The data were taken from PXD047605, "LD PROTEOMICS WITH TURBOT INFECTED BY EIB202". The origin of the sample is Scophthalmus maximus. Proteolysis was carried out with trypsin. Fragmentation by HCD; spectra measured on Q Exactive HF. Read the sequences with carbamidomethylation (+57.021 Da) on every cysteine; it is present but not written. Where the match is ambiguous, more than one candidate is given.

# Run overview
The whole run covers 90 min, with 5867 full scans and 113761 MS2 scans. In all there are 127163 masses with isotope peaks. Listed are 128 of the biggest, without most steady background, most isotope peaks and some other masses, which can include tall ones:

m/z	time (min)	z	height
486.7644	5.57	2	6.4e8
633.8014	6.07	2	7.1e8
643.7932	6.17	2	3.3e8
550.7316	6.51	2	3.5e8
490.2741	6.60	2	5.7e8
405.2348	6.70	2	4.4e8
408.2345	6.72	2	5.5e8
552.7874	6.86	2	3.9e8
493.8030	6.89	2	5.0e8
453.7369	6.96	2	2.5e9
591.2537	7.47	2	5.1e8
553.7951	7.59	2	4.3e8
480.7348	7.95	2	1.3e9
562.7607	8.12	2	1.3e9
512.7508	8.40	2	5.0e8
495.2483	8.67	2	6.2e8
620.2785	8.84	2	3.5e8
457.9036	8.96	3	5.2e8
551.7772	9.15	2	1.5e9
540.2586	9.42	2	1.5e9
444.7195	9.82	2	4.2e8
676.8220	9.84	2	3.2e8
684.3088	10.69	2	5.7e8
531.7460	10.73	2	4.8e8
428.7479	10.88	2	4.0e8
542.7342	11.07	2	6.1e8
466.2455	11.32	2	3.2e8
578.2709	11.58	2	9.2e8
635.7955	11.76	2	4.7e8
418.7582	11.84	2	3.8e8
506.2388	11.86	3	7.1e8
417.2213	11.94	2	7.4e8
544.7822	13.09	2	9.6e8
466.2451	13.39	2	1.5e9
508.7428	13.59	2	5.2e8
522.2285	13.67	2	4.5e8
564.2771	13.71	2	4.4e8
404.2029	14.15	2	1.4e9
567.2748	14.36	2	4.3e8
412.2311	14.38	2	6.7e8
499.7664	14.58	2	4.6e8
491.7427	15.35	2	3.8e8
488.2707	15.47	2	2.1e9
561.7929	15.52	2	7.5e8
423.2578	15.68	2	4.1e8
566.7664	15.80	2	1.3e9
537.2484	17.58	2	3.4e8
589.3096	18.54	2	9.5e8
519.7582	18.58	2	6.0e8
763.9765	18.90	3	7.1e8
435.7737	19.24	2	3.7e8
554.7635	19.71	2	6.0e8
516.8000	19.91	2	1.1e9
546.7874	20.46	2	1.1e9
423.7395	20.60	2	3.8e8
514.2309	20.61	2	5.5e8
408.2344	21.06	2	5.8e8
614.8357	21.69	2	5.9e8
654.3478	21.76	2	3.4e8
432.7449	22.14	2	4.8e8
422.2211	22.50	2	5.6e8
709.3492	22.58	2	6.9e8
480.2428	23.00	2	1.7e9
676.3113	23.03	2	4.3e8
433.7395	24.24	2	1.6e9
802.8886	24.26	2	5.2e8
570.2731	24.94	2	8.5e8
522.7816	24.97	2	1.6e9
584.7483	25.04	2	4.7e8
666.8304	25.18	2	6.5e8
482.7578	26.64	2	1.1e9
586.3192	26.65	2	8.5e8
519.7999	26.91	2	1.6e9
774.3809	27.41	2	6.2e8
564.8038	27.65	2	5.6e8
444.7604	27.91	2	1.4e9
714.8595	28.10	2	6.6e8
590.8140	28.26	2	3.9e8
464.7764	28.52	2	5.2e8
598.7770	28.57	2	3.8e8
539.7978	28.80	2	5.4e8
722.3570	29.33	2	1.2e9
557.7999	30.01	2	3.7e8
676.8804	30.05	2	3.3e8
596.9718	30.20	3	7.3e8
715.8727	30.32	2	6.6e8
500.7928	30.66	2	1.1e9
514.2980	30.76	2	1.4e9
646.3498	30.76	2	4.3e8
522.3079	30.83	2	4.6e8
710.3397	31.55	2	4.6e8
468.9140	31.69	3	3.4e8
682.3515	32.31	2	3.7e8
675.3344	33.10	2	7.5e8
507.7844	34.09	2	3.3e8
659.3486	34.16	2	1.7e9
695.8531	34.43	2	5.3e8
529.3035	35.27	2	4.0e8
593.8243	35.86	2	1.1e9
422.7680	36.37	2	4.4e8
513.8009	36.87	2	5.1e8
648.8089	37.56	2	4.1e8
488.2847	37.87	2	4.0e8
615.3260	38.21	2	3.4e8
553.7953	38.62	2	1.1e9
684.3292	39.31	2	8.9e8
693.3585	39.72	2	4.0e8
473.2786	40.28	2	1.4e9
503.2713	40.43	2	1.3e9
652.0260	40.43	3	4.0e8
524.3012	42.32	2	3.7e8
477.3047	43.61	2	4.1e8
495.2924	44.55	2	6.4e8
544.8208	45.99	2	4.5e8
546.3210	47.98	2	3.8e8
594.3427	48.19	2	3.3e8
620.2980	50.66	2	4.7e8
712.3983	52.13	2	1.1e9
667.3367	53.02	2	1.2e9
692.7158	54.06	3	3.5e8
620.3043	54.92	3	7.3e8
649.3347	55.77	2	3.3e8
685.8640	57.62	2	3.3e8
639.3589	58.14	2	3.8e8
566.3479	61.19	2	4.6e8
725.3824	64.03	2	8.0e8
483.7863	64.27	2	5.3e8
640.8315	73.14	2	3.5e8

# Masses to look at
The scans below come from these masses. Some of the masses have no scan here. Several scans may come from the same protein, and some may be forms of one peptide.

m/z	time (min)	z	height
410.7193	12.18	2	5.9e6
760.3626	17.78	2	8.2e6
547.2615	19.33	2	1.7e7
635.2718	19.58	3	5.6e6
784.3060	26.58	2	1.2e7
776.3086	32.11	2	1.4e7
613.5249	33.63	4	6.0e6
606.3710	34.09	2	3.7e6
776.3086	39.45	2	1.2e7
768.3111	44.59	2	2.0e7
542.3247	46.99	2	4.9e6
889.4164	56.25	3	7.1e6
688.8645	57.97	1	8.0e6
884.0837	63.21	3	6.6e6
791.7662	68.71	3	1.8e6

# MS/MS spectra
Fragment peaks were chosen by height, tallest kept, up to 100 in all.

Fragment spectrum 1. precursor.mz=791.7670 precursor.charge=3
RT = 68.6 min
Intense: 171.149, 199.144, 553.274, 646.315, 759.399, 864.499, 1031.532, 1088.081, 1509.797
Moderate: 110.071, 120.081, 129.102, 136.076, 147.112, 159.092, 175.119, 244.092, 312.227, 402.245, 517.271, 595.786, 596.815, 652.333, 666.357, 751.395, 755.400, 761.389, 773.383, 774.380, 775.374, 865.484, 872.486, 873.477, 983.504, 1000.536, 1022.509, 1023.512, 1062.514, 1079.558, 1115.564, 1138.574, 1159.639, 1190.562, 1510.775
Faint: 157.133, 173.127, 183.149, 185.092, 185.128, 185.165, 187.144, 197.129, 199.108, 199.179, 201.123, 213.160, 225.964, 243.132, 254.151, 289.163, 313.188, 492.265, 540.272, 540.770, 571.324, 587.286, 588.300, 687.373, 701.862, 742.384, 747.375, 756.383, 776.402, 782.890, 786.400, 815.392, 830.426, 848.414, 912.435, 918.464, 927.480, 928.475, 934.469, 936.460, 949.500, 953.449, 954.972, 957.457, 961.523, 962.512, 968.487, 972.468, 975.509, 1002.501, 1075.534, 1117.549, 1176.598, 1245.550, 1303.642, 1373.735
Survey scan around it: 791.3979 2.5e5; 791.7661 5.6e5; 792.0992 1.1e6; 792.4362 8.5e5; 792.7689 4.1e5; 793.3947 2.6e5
What each peak is:
171.149  a2
173.127  TV-CO internal
175.119  y1
185.092  PS internal
185.165  VL-CO internal
199.108  PT internal
199.144  b2
201.123  TV internal
213.160  VL internal
243.132  LE internal
244.092  DQ internal
289.163  y2
312.227  b3
402.245  y3
492.265  y8-NH3²⁺
517.271  y4
553.274  PSRPD internal
571.324  b11-H2O²⁺
646.315  y5
687.373  b13²⁺
742.384  y6-NH3
751.395  b14²⁺
755.400  y13²⁺
759.399  y6
864.499  b8
872.486  y7
983.504  y8-NH3
1000.536  y8
1022.509  y18-H2O²⁺
1031.532  y18²⁺
1079.558  y19-NH3²⁺
1088.081  y19²⁺
1115.564  y9
1159.639  b11
1373.735  b13
1509.797  y13
Likeliest peptide: VVLPSRPDPPTVDQILEDINR 99%
Source protein: Putative UPF0449 protein C19orf25-like (SMAX5B_016764, A0A2U9C2C3)

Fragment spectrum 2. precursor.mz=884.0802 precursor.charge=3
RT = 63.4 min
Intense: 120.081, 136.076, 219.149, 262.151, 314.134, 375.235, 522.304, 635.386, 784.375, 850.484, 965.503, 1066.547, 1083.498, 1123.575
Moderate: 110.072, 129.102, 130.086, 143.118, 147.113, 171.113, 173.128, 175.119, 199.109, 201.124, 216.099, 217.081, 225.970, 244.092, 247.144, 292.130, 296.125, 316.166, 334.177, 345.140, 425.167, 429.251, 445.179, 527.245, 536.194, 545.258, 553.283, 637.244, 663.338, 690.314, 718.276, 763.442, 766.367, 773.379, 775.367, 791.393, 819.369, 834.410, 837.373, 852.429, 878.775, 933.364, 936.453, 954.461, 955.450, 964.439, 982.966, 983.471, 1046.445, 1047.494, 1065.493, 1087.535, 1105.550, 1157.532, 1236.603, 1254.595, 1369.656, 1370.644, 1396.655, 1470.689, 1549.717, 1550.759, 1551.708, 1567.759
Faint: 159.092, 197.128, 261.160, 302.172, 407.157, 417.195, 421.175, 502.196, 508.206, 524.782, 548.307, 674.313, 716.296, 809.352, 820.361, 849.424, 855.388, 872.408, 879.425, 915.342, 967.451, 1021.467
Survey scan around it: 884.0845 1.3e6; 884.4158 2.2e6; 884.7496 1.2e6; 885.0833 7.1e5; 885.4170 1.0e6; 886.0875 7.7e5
What each peak is:
120.081  imm(F)
136.076  imm(Y)
171.113  PT-CO internal
173.128  SI-CO internal
175.119  y1
199.109  PT internal
201.124  SI internal
216.099  SQ internal
217.081  TD internal
219.149  a2
244.092  DQ internal
247.144  b2
261.160  IF internal
262.151  y2
292.130  QY internal
296.125  PTD-H2O internal
302.172  SIT internal
314.134  PTD internal
316.166  b3-H2O
334.177  b3
345.140  TDQ internal
375.235  y3
407.157  DQY internal
417.195  SITD internal
421.175  QYE internal
429.251  b4-H2O
445.179  PTDM internal
502.196  PTDMG internal
508.206  TDQY internal
522.304  y4
524.782  y9-H2O²⁺
548.307  b5
553.283  y10-H2O²⁺
635.386  y5
663.338  b6
763.442  y6
773.379  b7-H2O
775.367  y14-H2O²⁺
784.375  y14²⁺
791.393  b7
850.484  y7
936.453  b8-H2O
954.461  b8
965.503  y8
1065.493  b9-H2O
1066.547  y9
1083.498  b9
1105.550  y10-H2O
1123.575  y10
1236.603  y11-H2O
1369.656  y12
1470.689  y13
1549.717  y14-H2O
1567.759  y14
Likeliest peptide: FVSITDQYEPTDMGTDSQIFISR 99%
Source protein: Rab GDP dissociation inhibitor (LOC118300425, A0A8D3C1X4)

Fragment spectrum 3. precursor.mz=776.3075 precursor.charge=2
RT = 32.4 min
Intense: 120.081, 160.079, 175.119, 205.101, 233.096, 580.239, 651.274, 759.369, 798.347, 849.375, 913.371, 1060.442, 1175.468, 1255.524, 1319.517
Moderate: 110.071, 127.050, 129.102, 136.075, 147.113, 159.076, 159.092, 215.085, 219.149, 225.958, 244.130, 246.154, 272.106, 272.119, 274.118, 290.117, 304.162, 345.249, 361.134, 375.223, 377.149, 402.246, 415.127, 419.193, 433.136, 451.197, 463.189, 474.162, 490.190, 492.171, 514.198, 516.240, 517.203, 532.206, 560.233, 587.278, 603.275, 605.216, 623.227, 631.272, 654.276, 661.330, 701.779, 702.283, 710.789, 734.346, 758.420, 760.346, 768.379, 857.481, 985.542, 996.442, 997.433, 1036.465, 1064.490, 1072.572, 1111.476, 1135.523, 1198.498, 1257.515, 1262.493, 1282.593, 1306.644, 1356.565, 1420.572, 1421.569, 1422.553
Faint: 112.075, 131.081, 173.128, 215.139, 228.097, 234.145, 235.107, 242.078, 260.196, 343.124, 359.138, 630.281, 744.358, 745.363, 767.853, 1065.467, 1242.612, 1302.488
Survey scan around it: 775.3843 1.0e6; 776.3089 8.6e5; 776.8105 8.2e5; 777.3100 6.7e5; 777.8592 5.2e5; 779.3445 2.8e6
What each peak is:
120.081  imm(F)
131.081  TG-CO internal
159.076  TG internal
175.119  y1
205.101  a2
215.085  b2-H2O
233.096  b2
272.106  b3-H2O
290.117  b3
304.162  y2
359.138  b4-H2O
361.134  TGSD internal
377.149  b4
451.197  y3
474.162  b5-H2O
492.171  b5
516.240  y4-CH4SO
580.239  y4
587.278  y5-CH4SO
651.274  y5
701.779  y12-H2O²⁺
702.283  y12-H2O²⁺ 13C
710.789  y12²⁺
734.346  y6-CH4SO
798.347  y6
849.375  y7-CH4SO
913.371  y7
996.442  y8-CH4SO
1060.442  y8
1111.476  y9-CH4SO
1175.468  y9
1198.498  y10-CH4SO
1255.524  y11-CH4SO
1262.493  y10
1302.488  y11-NH3
1319.517  y11
1356.565  y12-CH4SO
1420.572  y12
1421.569  y12 13C
Likeliest peptide: MTGSDFDFAEM[+15.9949]ER 99%
Source protein: Rab GDP dissociation inhibitor (LOC118300425, A0A8D3C1X4)
Probably co-isolated: VFSM[+15.9949]SQVDQLGVAR/2 at m/z 776.90, with y2 246.154, y4 402.246, y7 758.420, y8 857.481, y9 985.542, y10 1072.572, y12 1306.644

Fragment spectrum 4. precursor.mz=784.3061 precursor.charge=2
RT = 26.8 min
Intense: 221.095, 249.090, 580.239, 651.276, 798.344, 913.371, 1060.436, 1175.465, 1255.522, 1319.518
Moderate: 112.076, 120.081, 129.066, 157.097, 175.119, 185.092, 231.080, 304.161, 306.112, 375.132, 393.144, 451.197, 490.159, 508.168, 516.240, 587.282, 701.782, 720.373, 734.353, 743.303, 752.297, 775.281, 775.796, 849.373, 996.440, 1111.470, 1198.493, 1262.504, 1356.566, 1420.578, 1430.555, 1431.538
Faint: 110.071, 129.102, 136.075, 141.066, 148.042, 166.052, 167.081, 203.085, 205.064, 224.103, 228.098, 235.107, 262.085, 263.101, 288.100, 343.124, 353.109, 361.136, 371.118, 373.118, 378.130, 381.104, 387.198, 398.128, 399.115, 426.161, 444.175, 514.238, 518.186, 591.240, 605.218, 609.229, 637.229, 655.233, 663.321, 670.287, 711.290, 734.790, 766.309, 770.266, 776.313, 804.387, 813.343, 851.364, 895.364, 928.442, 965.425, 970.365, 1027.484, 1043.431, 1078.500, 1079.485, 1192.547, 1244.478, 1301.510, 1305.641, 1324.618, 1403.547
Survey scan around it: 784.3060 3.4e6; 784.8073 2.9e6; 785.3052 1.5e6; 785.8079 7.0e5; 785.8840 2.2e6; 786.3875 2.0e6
Compared with scan 3, the neutral mass is about 16.00 Da heavier. Shared peaks include scan 3's y5, y6, y7, y8, y9, y10, y11 and y12. Shifted by that mass: that scan's b2 to 249.090, b3 to 306.112, b4 to 393.144, b5 to 508.168.
What each peak is:
120.081  imm(F)
175.119  y1
185.092  b2-CH4SO
221.095  a2
231.080  b2-H2O
235.107  DF-CO internal
249.090  b2
263.101  DF internal
288.100  b3-H2O
304.161  y2
306.112  b3
361.136  TGSD internal
375.132  b4-H2O
378.130  DFD internal
387.198  y3-CH4SO
393.144  b4
444.175  b5-CH4SO
451.197  y3
490.159  b5-H2O
508.168  b5
516.240  y4-CH4SO
580.239  y4
587.282  y5-CH4SO
591.240  b6-CH4SO
637.229  b6-H2O
651.276  y5
655.233  b6
701.782  y12-H2O²⁺
770.266  b7
775.796  p-NH3²⁺
798.344  y6
849.373  y7-CH4SO
895.364  y7-H2O
913.371  y7
970.365  b9-H2O
996.440  y8-CH4SO
1060.436  y8
1111.470  y9-CH4SO
1175.465  y9
1198.493  y10-CH4SO
1244.478  y10-H2O
1255.522  y11-CH4SO
1262.504  y10
1301.510  y11-H2O
1319.518  y11
1356.566  y12-CH4SO
1403.547  y12-NH3
1420.578  y12
Likeliest peptide: M[+15.9949]TGSDFDFAEM[+15.9949]ER 99%
Source protein: Rab GDP dissociation inhibitor (LOC118300425, A0A8D3C1X4)

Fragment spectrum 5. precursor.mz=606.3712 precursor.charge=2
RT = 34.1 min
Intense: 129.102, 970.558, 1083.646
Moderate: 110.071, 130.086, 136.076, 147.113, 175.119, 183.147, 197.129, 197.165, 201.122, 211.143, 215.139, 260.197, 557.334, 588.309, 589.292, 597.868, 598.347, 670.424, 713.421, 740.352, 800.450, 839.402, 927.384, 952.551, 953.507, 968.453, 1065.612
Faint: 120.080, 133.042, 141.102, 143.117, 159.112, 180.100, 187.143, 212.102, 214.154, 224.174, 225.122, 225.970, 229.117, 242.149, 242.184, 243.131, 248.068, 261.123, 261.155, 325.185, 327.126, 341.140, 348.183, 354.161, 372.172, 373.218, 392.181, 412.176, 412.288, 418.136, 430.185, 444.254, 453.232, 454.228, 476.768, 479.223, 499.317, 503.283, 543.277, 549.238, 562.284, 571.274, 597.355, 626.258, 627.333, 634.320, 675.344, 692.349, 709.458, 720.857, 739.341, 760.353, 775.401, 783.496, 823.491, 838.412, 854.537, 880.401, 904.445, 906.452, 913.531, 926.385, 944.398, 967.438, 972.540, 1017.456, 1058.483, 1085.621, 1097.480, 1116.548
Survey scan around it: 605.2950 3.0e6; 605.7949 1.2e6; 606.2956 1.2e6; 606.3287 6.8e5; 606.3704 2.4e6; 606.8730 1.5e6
What each peak is:
129.102  y1-H2O
130.086  y1-NH3
147.113  y1
224.174  b2-H2O
242.184  b2
260.197  y2
325.185  PLN internal
412.288  b4
454.228  PLNE internal
476.768  b9²⁺
499.317  b5
503.283  y4
597.355  p-H2O²⁺
597.868  p-NH3²⁺
598.347  y5-H2O
709.458  b7
713.421  y6
800.450  y7
823.491  b8
913.531  y8
952.551  b9
970.558  y9
1065.612  b10
1083.646  y10
Likeliest peptide: KLGLSPLNELK 99%
Source protein: Tumor protein D54-like (F2P81_011331, A0A6A4STJ8)
Probably co-isolated: ETQALILAPTR/2 at m/z 606.85, with y1 175.119, y3 373.218, y4 444.254, b5 543.277, y6 670.424

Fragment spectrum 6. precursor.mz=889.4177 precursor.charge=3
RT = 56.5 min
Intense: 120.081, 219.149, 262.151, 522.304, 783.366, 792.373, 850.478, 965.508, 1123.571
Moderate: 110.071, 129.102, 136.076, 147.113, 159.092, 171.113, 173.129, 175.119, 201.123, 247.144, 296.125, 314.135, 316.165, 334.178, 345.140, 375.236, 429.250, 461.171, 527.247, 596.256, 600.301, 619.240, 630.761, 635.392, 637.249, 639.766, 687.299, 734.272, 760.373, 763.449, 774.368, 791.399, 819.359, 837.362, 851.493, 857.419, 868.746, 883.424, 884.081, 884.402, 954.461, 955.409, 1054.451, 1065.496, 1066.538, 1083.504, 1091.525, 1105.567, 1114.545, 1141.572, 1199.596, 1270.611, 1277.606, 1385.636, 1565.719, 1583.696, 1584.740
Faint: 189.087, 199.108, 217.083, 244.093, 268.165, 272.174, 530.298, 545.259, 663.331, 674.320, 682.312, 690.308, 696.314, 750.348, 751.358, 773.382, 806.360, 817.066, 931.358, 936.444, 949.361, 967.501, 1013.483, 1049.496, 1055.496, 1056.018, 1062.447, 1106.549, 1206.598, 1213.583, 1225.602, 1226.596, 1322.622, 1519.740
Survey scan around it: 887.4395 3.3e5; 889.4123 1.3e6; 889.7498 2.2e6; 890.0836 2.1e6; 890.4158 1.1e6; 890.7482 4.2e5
Compared with scan 2, the neutral mass is about 16.01 Da heavier. The peaks in common include that scan's y2, y3, y4, y5, y6, y7, y8 and y10. Shifted by that mass, divided by the ion's charge: that scan's y14²⁺ to 792.373.
What each peak is:
120.081  imm(F)
136.076  imm(Y)
171.113  PT-CO internal
173.129  SI-CO internal
175.119  y1
189.087  TD-CO internal
199.108  PT internal
201.123  SI internal
217.083  TD internal
219.149  a2
244.093  DQ internal
247.144  b2
262.151  y2
296.125  PTD-H2O internal
314.135  PTD internal
316.165  b3-H2O
334.178  b3
345.140  TDQ internal
375.236  y3
429.250  b4-H2O
461.171  PTDM[+15.9949] internal
522.304  y4
530.298  b5-H2O
619.240  PTDM[+15.9949]GT internal
635.392  y5
663.331  b6
760.373  y14-CH4SO²⁺
763.449  y6
773.382  b7-H2O
774.368  b7-NH3
783.366  y14-H2O²⁺
791.399  b7
792.373  y14²⁺
850.478  y7
936.444  b8-H2O
954.461  b8
965.508  y8
1065.496  b9-H2O
1083.504  b9
1105.567  y10-H2O
1106.549  y10-NH3
1123.571  y10
1270.611  y11
1385.636  y12
1519.740  y14-CH4SO
1565.719  y14-H2O
Likeliest peptide: FVSITDQYEPTDM[+15.9949]GTDSQIFISR 99%
Source protein: Rab GDP dissociation inhibitor (LOC118300425, A0A8D3C1X4)

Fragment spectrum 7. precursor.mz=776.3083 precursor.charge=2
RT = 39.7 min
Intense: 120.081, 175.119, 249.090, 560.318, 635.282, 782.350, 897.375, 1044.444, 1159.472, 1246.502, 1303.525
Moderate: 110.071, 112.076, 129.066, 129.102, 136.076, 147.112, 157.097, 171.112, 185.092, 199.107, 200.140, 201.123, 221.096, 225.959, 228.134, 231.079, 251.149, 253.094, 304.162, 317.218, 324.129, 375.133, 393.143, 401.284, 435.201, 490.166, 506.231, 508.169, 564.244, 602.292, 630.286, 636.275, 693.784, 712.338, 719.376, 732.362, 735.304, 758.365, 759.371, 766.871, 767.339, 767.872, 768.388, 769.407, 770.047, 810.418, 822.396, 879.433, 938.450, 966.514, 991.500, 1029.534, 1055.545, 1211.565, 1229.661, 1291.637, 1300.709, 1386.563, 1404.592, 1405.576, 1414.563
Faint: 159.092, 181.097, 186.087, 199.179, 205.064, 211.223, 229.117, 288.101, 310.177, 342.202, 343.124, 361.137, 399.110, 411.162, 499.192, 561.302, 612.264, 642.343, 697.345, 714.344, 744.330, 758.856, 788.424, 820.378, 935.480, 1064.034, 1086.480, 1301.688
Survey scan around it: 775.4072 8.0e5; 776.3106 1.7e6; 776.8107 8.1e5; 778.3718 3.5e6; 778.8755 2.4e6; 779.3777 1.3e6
Against scan 4, the neutral mass is about 16.00 Da lighter. The peaks in common include scan 4's b2, b4, b5, y1 and y2. Moved by the same mass: scan 4's y3 to 435.201, y4 to 564.244, y5 to 635.282, y6 to 782.350, y7 to 897.375.
What each peak is:
120.081  imm(F)
175.119  y1
185.092  b2-CH4SO
221.096  a2
231.079  b2-H2O
249.090  b2
288.101  b3-H2O
304.162  y2
361.137  TGSD internal
375.133  b4-H2O
393.143  b4
435.201  y3
508.169  b5
564.244  y4
635.282  y5
693.784  y12-H2O²⁺
782.350  y6
897.375  y7
1044.444  y8
1159.472  y9
1246.502  y10
1303.525  y11
1386.563  y12-H2O
Likeliest peptide: M[+15.9949]TGSDFDFAEMER 99%
Source protein: Rab GDP dissociation inhibitor (LOC118300425, A0A8D3C1X4)

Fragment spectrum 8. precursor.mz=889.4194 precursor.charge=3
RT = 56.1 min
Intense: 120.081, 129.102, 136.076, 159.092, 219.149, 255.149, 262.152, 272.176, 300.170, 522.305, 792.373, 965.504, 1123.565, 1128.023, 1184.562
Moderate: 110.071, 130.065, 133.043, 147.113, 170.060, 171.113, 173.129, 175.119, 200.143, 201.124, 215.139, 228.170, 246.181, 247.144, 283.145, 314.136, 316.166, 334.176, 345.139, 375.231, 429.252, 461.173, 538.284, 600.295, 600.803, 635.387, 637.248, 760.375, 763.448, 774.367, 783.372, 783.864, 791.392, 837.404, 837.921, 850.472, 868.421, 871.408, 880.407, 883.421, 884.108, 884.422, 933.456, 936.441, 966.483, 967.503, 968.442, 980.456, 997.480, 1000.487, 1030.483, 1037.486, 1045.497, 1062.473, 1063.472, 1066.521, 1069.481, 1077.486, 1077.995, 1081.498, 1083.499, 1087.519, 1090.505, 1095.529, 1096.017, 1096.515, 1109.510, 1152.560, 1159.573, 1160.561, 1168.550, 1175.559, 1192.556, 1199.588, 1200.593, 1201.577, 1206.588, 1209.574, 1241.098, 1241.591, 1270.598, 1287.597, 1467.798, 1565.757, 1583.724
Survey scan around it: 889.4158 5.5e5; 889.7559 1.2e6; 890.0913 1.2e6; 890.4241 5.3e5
The same precursor as scan 6 and at about the same time. Shared peaks include that scan's y4, y5, y6, y7, y8, y10, y11 and y14²⁺.
What each peak is:
120.081  imm(F)
136.076  imm(Y)
175.119  y1
219.149  a2
247.144  b2
262.152  y2
314.136  PTD internal
316.166  b3-H2O
334.176  b3
345.139  TDQ internal
375.231  y3
429.252  b4-H2O
461.173  PTDM[+15.9949] internal
522.305  y4
635.387  y5
760.375  y14-CH4SO²⁺
763.448  y6
774.367  b7-NH3
783.372  y14-H2O²⁺
783.864  y14-NH3²⁺
791.392  b7
792.373  y14²⁺
850.472  y7
883.421  p-H2O³⁺
936.441  b8-H2O
965.504  y8
1083.499  b9
1123.565  y10
1270.598  y11
1583.724  y14
Likeliest peptide: FVSITDQYEPTDM[+15.9949]GTDSQIFISR 99%
Source protein: Rab GDP dissociation inhibitor (LOC118300425, A0A8D3C1X4)

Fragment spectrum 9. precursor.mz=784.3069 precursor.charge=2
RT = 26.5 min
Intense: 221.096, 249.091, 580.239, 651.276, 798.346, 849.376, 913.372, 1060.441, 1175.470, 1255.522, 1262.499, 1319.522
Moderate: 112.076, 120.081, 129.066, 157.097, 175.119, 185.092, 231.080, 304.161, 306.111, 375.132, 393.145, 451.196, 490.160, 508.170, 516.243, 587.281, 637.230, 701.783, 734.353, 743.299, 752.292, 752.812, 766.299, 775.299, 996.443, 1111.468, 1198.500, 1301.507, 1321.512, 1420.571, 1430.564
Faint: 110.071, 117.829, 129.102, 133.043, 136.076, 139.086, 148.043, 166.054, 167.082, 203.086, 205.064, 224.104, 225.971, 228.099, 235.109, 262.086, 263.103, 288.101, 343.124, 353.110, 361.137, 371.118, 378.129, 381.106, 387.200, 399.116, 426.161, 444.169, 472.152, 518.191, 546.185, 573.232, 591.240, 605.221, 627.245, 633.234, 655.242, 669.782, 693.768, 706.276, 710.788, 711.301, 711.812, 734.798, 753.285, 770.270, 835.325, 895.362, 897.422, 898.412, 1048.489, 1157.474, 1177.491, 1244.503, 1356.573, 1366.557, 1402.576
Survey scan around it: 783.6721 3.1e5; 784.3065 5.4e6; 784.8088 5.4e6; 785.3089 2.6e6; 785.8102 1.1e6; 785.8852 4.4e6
The same precursor as scan 4 and at about the same time. Recurring here: that scan's y5, y6, y7, y8, y9, y10, y11 and y12.
What each peak is:
120.081  imm(F)
175.119  y1
185.092  b2-CH4SO
221.096  a2
231.080  b2-H2O
235.109  DF-CO internal
249.091  b2
263.103  DF internal
288.101  b3-H2O
304.161  y2
306.111  b3
361.137  TGSD internal
375.132  b4-H2O
378.129  DFD internal
387.200  y3-CH4SO
393.145  b4
451.196  y3
490.160  b5-H2O
508.170  b5
516.243  y4-CH4SO
580.239  y4
587.281  y5-CH4SO
591.240  b6-CH4SO
627.245  a6
637.230  b6-H2O
651.276  y5
655.242  b6
701.783  y12-H2O²⁺
710.788  y12²⁺
770.270  b7
775.299  p-H2O²⁺
798.346  y6
849.376  y7-CH4SO
895.362  y7-H2O
913.372  y7
996.443  y8-CH4SO
1060.441  y8
1111.468  y9-CH4SO
1175.470  y9
1198.500  y10-CH4SO
1255.522  y11-CH4SO
1262.499  y10
1301.507  y11-H2O
1319.522  y11
1356.573  y12-CH4SO
1420.571  y12
Likeliest peptide: M[+15.9949]TGSDFDFAEM[+15.9949]ER 99%
Source protein: Rab GDP dissociation inhibitor (LOC118300425, A0A8D3C1X4)

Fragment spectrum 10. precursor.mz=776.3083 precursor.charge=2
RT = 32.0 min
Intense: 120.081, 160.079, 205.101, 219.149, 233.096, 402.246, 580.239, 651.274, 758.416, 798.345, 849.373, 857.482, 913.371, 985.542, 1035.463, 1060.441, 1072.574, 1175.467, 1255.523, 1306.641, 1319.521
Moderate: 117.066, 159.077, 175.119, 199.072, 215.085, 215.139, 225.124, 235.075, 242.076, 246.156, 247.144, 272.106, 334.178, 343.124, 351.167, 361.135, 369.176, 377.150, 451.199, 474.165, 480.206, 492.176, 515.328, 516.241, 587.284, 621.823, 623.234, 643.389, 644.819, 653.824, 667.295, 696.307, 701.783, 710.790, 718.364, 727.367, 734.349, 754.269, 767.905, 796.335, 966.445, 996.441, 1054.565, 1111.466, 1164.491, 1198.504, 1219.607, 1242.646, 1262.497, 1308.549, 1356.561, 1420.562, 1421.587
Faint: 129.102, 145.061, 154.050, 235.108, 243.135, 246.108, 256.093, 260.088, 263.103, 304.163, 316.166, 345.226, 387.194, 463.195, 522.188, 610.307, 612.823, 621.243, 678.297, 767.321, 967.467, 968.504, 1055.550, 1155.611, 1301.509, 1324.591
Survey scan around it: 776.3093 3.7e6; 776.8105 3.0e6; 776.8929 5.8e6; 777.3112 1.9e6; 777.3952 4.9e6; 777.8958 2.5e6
The same precursor as scan 3 and at about the same time. Shared peaks include scan 3's y6, y7, y8, y9, y10, y11, y12 and y12²⁺.
What each peak is:
120.081  imm(F)
175.119  y1
205.101  a2
215.085  b2-H2O
233.096  b2
242.076  GSD-H2O internal
246.108  TGS internal
260.088  GSD internal
272.106  b3-H2O
304.163  y2
361.135  TGSD internal
377.150  b4
451.199  y3
474.165  b5-H2O
492.176  b5
516.241  y4-CH4SO
580.239  y4
623.234  y10-NH3²⁺
651.274  y5
701.783  y12-H2O²⁺
710.790  y12²⁺
734.349  y6-CH4SO
754.269  b7
798.345  y6
849.373  y7-CH4SO
913.371  y7
996.441  y8-CH4SO
1060.441  y8
1111.466  y9-CH4SO
1175.467  y9
1198.504  y10-CH4SO
1255.523  y11-CH4SO
1262.497  y10
1301.509  y11-H2O
1319.521  y11
1420.562  y12
Likeliest peptide: MTGSDFDFAEM[+15.9949]ER 99%
Source protein: Rab GDP dissociation inhibitor (LOC118300425, A0A8D3C1X4)
Probably co-isolated: VFSM[+15.9949]SQVDQLGVAR/2 at m/z 776.90, with y2 246.156, b2 247.144, b3 334.178, y3 345.226, y4 402.246, y5 515.328, y6 643.389, b6 696.307, y7 758.416, y8 857.482, y9 985.542, y10 1072.574, y11 1219.607, y12 1306.641

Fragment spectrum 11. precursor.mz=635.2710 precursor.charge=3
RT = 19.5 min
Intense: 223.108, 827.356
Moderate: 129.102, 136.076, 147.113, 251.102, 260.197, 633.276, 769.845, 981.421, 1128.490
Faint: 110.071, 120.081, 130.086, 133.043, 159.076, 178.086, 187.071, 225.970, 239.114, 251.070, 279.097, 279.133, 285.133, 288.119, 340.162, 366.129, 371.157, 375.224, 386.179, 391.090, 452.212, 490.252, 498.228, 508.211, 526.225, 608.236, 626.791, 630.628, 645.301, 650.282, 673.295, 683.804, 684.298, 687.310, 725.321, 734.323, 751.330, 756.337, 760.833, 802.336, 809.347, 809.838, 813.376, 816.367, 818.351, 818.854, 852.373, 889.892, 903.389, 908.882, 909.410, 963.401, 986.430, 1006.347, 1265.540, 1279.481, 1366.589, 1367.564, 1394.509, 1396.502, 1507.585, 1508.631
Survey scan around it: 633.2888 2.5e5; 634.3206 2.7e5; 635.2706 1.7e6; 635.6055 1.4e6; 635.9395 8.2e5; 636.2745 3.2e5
What each peak is:
110.071  imm(H)
120.081  imm(F)
129.102  y1-H2O
130.086  y1-NH3
133.043  imm(C(cam))
136.076  imm(Y)
147.113  y1
159.076  DA-CO internal
187.071  DA internal
223.108  a2
239.114  TH internal
251.102  b2
260.197  y2
279.097  YD internal
285.133  HF internal
288.119  DAT internal
340.162  TTH internal
366.129  b3
375.224  y3
386.179  THF internal
391.090  CDD internal
490.252  y4
633.276  y10²⁺
650.282  y5
683.804  y11²⁺
725.321  y12-H2O²⁺
734.323  y12²⁺
751.330  y6
760.833  y13-H2O²⁺
769.845  y13²⁺
818.351  y14-H2O²⁺
818.854  y14-H2O²⁺ 13C
827.356  y14²⁺
852.373  y7
908.882  y15²⁺
963.401  y8-H2O
981.421  y8
1128.490  y9
1265.540  y10
1366.589  y11
Likeliest peptide: SYDATTHFETTCDDIK 99%
Source protein: Rab GDP dissociation inhibitor (LOC118300425, A0A8D3C1X4)

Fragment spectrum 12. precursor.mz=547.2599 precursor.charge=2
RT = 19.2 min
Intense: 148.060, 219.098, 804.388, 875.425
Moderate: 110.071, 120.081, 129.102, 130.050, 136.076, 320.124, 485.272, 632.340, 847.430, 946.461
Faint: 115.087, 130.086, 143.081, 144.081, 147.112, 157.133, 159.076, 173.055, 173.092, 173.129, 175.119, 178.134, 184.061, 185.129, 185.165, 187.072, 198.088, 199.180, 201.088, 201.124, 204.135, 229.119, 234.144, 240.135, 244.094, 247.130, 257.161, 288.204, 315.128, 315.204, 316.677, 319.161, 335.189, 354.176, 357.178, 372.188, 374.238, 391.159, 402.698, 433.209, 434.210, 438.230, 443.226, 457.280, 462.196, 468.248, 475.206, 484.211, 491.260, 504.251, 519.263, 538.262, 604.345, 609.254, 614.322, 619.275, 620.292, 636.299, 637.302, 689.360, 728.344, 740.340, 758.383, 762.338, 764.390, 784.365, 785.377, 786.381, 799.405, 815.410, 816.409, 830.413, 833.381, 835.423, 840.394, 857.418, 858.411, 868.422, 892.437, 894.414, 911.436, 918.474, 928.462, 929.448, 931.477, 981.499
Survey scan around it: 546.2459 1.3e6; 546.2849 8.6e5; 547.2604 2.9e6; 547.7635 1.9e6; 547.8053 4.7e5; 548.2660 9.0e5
What each peak is:
115.087  AA-CO internal
120.081  imm(F)
130.050  y1-H2O
143.081  AA internal
148.060  y1
159.076  DA-CO internal
173.055  GD internal
187.072  DA internal
201.088  y2-H2O
201.124  DI-CO internal
219.098  y2
229.119  DI internal
240.135  b2-NH3
244.094  QD internal
257.161  b2
315.128  GDAA internal
316.677  b5²⁺
320.124  FGD internal
354.176  b3-H2O
357.178  QDI internal
372.188  b3
391.159  FGDA internal
402.698  b7²⁺
433.209  DIFG internal
457.280  a4
468.248  b4-NH3
485.272  b4
538.262  p-H2O²⁺
604.345  a5
609.254  y6
632.340  b5
689.360  b6
786.381  b7-H2O
804.388  b7
847.430  a8
857.418  b8-H2O
875.425  b8
918.474  a9
946.461  b9
Likeliest peptide: KQDIFGDAAE 99%
Source protein: Rab GDP dissociation inhibitor (LOC118300425, A0A8D3C1X4)

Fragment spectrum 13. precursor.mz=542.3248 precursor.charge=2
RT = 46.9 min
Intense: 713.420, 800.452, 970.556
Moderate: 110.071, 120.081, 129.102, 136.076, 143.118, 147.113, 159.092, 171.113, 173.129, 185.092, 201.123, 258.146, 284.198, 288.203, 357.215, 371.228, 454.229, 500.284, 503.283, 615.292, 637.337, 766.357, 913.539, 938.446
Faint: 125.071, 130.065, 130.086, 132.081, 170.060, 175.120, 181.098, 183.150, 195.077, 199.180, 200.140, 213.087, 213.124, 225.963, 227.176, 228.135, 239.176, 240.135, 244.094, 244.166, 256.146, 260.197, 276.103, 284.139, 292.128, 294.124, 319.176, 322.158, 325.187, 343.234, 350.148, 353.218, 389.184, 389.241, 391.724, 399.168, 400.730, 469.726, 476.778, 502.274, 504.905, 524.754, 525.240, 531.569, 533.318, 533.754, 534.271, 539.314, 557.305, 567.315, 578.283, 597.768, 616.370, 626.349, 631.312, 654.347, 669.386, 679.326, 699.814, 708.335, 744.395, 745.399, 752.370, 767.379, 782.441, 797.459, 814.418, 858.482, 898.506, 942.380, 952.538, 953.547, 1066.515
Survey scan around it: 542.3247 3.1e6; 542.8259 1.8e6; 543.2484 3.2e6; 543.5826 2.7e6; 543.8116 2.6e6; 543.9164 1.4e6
Relative to scan 5, the neutral mass is about 128.09 Da lighter. Recurring here: scan 5's y1, y2, y4, y6, y7, y8 and y9. Moved by the same mass: that scan's b4 to 284.198 (b3 here), b5 to 371.228 (b4 here).
What each peak is:
129.102  y1-H2O
130.086  y1-NH3
143.118  a2
147.113  y1
171.113  b2
173.129  LS-CO internal
185.092  SP internal
200.140  LN-CO internal
201.123  LS internal
228.135  LN internal
240.135  GLS-H2O internal
244.094  NE internal
258.146  GLS internal
260.197  y2
284.198  b3
325.187  PLN internal
343.234  a4
353.218  b4-H2O
357.215  y6²⁺
371.228  b4
389.241  y3
391.724  y7-H2O²⁺
400.730  y7²⁺
454.229  PLNE internal
476.778  y9-H2O²⁺
503.283  y4
533.318  p-H2O²⁺
567.315  PLNEL internal
616.370  y5
713.420  y6
782.441  y7-H2O
800.452  y7
913.539  y8
952.538  y9-H2O
953.547  y9-H2O 13C
970.556  y9
Likeliest peptide: LGLSPLNELK 99%
Source protein: Tumor protein D54-like (F2P81_011331, A0A6A4STJ8)
Probably co-isolated: DPWYQWDHPDLR/3 at m/z 543.25, with y1 175.120, b2 213.087, y2 288.203, b3 399.168, y4 500.284, y6 752.370, y7 938.446

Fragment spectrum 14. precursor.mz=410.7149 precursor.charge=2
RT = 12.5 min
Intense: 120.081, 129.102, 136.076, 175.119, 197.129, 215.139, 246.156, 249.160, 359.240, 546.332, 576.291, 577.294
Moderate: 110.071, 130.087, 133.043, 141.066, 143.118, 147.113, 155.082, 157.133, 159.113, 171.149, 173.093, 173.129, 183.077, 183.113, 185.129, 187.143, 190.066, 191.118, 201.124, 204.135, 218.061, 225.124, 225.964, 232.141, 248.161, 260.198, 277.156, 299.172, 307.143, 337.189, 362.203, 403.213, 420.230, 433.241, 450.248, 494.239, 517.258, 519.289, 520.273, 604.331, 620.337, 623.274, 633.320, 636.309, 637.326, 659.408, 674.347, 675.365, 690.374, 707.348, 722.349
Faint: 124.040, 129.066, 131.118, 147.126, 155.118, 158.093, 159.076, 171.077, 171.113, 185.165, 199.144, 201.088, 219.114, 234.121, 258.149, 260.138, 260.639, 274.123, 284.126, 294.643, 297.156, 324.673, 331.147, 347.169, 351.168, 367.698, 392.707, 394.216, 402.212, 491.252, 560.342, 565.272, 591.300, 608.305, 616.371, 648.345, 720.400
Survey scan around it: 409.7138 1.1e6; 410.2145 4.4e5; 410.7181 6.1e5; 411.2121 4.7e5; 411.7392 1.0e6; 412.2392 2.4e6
What each peak is: no ion series assigned
Likeliest peptide: none found

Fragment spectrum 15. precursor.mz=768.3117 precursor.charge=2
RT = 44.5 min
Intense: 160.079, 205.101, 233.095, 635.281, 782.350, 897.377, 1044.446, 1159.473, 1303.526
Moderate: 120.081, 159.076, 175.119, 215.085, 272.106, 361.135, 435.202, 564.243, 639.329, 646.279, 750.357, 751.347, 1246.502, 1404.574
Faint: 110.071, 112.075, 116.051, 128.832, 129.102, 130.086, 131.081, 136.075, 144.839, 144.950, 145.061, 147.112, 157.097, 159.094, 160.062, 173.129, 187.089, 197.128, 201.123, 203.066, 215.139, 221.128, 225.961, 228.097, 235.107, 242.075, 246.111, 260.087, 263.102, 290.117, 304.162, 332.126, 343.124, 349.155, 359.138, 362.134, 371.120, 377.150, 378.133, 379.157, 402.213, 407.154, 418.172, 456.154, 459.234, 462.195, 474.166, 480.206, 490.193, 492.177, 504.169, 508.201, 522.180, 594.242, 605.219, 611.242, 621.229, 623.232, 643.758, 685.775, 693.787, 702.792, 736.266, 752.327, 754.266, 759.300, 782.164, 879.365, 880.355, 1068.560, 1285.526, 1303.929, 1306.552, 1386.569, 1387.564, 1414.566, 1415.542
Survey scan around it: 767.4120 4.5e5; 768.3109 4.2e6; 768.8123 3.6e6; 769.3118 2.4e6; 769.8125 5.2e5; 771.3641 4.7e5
Against scan 3, this peptide measures about 15.99 Da lighter. The peaks in common include that scan's b2, b3, b4, b5, y1 and y2. Shifted by that mass: scan 3's y3 to 435.202, y4 to 564.243, y5 to 635.281, y6 to 782.350, y7 to 897.377.
What each peak is:
120.081  imm(F)
131.081  TG-CO internal
145.061  GS internal
159.076  TG internal
175.119  y1
203.066  SD internal
205.101  a2
215.085  b2-H2O
233.095  b2
235.107  DF-CO internal
242.075  GSD-H2O internal
260.087  GSD internal
263.102  DF internal
272.106  b3-H2O
290.117  b3
304.162  y2
332.126  AEM internal
349.155  a4
359.138  b4-H2O
361.135  TGSD internal
377.150  b4
378.133  DFD internal
407.154  GSDF internal
418.172  y3-NH3
435.202  y3
474.166  b5-H2O
492.177  b5
564.243  y4
621.229  b6-H2O
635.281  y5
643.758  y11-NH3²⁺
693.787  y12-H2O²⁺
702.792  y12²⁺
736.266  b7-H2O
754.266  b7
759.300  p-H2O²⁺
782.350  y6
879.365  y7-H2O
880.355  y7-NH3
897.377  y7
1044.446  y8
1159.473  y9
1246.502  y10
1285.526  y11-H2O
1303.526  y11
1386.569  y12-H2O
1387.564  y12-H2O 13C
1404.574  y12
Likeliest peptide: MTGSDFDFAEMER 99%
Source protein: Rab GDP dissociation inhibitor (LOC118300425, A0A8D3C1X4)

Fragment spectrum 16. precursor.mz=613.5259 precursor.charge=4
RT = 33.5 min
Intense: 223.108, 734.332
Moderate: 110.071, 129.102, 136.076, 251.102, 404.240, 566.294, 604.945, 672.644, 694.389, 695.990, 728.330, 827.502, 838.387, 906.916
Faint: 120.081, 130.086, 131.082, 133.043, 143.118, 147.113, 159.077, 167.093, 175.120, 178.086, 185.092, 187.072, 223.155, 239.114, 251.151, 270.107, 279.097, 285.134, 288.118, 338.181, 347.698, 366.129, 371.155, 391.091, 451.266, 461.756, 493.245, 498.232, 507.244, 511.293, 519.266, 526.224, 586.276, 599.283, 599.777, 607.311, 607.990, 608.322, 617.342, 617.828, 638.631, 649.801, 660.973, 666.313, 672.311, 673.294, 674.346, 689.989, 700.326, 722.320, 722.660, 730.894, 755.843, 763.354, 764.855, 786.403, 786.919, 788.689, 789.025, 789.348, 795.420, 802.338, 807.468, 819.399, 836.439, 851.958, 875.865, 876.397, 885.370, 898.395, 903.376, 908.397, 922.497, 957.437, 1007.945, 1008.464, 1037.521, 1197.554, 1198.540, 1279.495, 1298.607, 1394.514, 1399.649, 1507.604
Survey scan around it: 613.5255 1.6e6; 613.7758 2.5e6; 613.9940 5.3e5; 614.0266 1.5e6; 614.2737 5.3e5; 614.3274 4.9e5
Against scan 11, the neutral mass is about 547.28 Da heavier. The peaks in common include that scan's b2 and b3. Moved by the same mass: scan 11's y1 to 694.389 (y5 here), y2 to 807.468 (y6 here), y3 to 922.497 (y7 here), y4 to 1037.521 (y8 here), y5 to 1197.554 (y9 here).
What each peak is:
110.071  imm(H)
120.081  imm(F)
133.043  imm(C(cam))
136.076  imm(Y)
159.077  DA-CO internal
175.120  y1
187.072  DA internal
223.108  a2
239.114  TH internal
251.102  b2
270.107  DAT-H2O internal
279.097  YD internal
285.134  HF internal
288.118  DAT internal
338.181  y2
347.698  y5²⁺
366.129  b3
391.091  CDD internal
404.240  y6²⁺
451.266  y3
461.756  y7²⁺
519.266  y8²⁺
566.294  y4
599.283  y9²⁺
604.945  y14³⁺
638.631  y15³⁺
649.801  y10²⁺
672.311  y16³⁺
672.644  y16³⁺ 13C
694.389  y5
695.990  y17³⁺
700.326  y11²⁺
734.332  y18³⁺
755.843  y12-H2O²⁺
764.855  y12²⁺
788.689  y19³⁺
789.025  y19³⁺ 13C
807.468  y6
838.387  y13²⁺
898.395  y14-NH3²⁺
906.916  y14²⁺
922.497  y7
957.437  y15²⁺
1037.521  y8
1197.554  y9
1298.607  y10
1399.649  y11
Likeliest peptide: SYDATTHFETTCDDIKDIYR 99%
Source protein: Rab GDP dissociation inhibitor (LOC118300425, A0A8D3C1X4)

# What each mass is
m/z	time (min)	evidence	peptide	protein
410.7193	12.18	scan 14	unassigned	-
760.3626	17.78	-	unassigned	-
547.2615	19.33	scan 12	KQDIFGDAAE	Rab GDP dissociation inhibitor (A0A8D3C1X4)
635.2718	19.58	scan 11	SYDATTHFETTCDDIK	Rab GDP dissociation inhibitor (A0A8D3C1X4)
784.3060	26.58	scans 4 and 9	M[+15.9949]TGSDFDFAEM[+15.9949]ER	Rab GDP dissociation inhibitor (A0A8D3C1X4)
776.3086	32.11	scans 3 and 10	MTGSDFDFAEM[+15.9949]ER	Rab GDP dissociation inhibitor (A0A8D3C1X4)
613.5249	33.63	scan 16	SYDATTHFETTCDDIKDIYR	Rab GDP dissociation inhibitor (A0A8D3C1X4)
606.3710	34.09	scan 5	KLGLSPLNELK	Tumor protein D54-like (A0A6A4STJ8)
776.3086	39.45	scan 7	M[+15.9949]TGSDFDFAEMER	Rab GDP dissociation inhibitor (A0A8D3C1X4)
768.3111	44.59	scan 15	MTGSDFDFAEMER	Rab GDP dissociation inhibitor (A0A8D3C1X4)
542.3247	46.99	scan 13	LGLSPLNELK	Tumor protein D54-like (A0A6A4STJ8)
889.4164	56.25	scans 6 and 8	FVSITDQYEPTDM[+15.9949]GTDSQIFISR	Rab GDP dissociation inhibitor (A0A8D3C1X4)
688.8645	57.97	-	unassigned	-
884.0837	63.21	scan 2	FVSITDQYEPTDMGTDSQIFISR	Rab GDP dissociation inhibitor (A0A8D3C1X4)
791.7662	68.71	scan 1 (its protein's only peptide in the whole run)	VVLPSRPDPPTVDQILEDINR	Putative UPF0449 protein C19orf25-like (A0A2U9C2C3) (rests on one peptide)

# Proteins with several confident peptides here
- Scans 2, 3, 4, 6, 7, 8, 9, 10, 11, 12, 15 and 16: 5 peptides of Rab GDP dissociation inhibitor (LOC118300425, A0A8D3C1X4). These scans cover residues 412-454, 456-468 and 470-479 of its 479 residues.
- Scans 5 and 13: 2 peptides of Tumor protein D54-like (F2P81_011331, A0A6A4STJ8). These scans cover residues 158-168 of its 402 residues.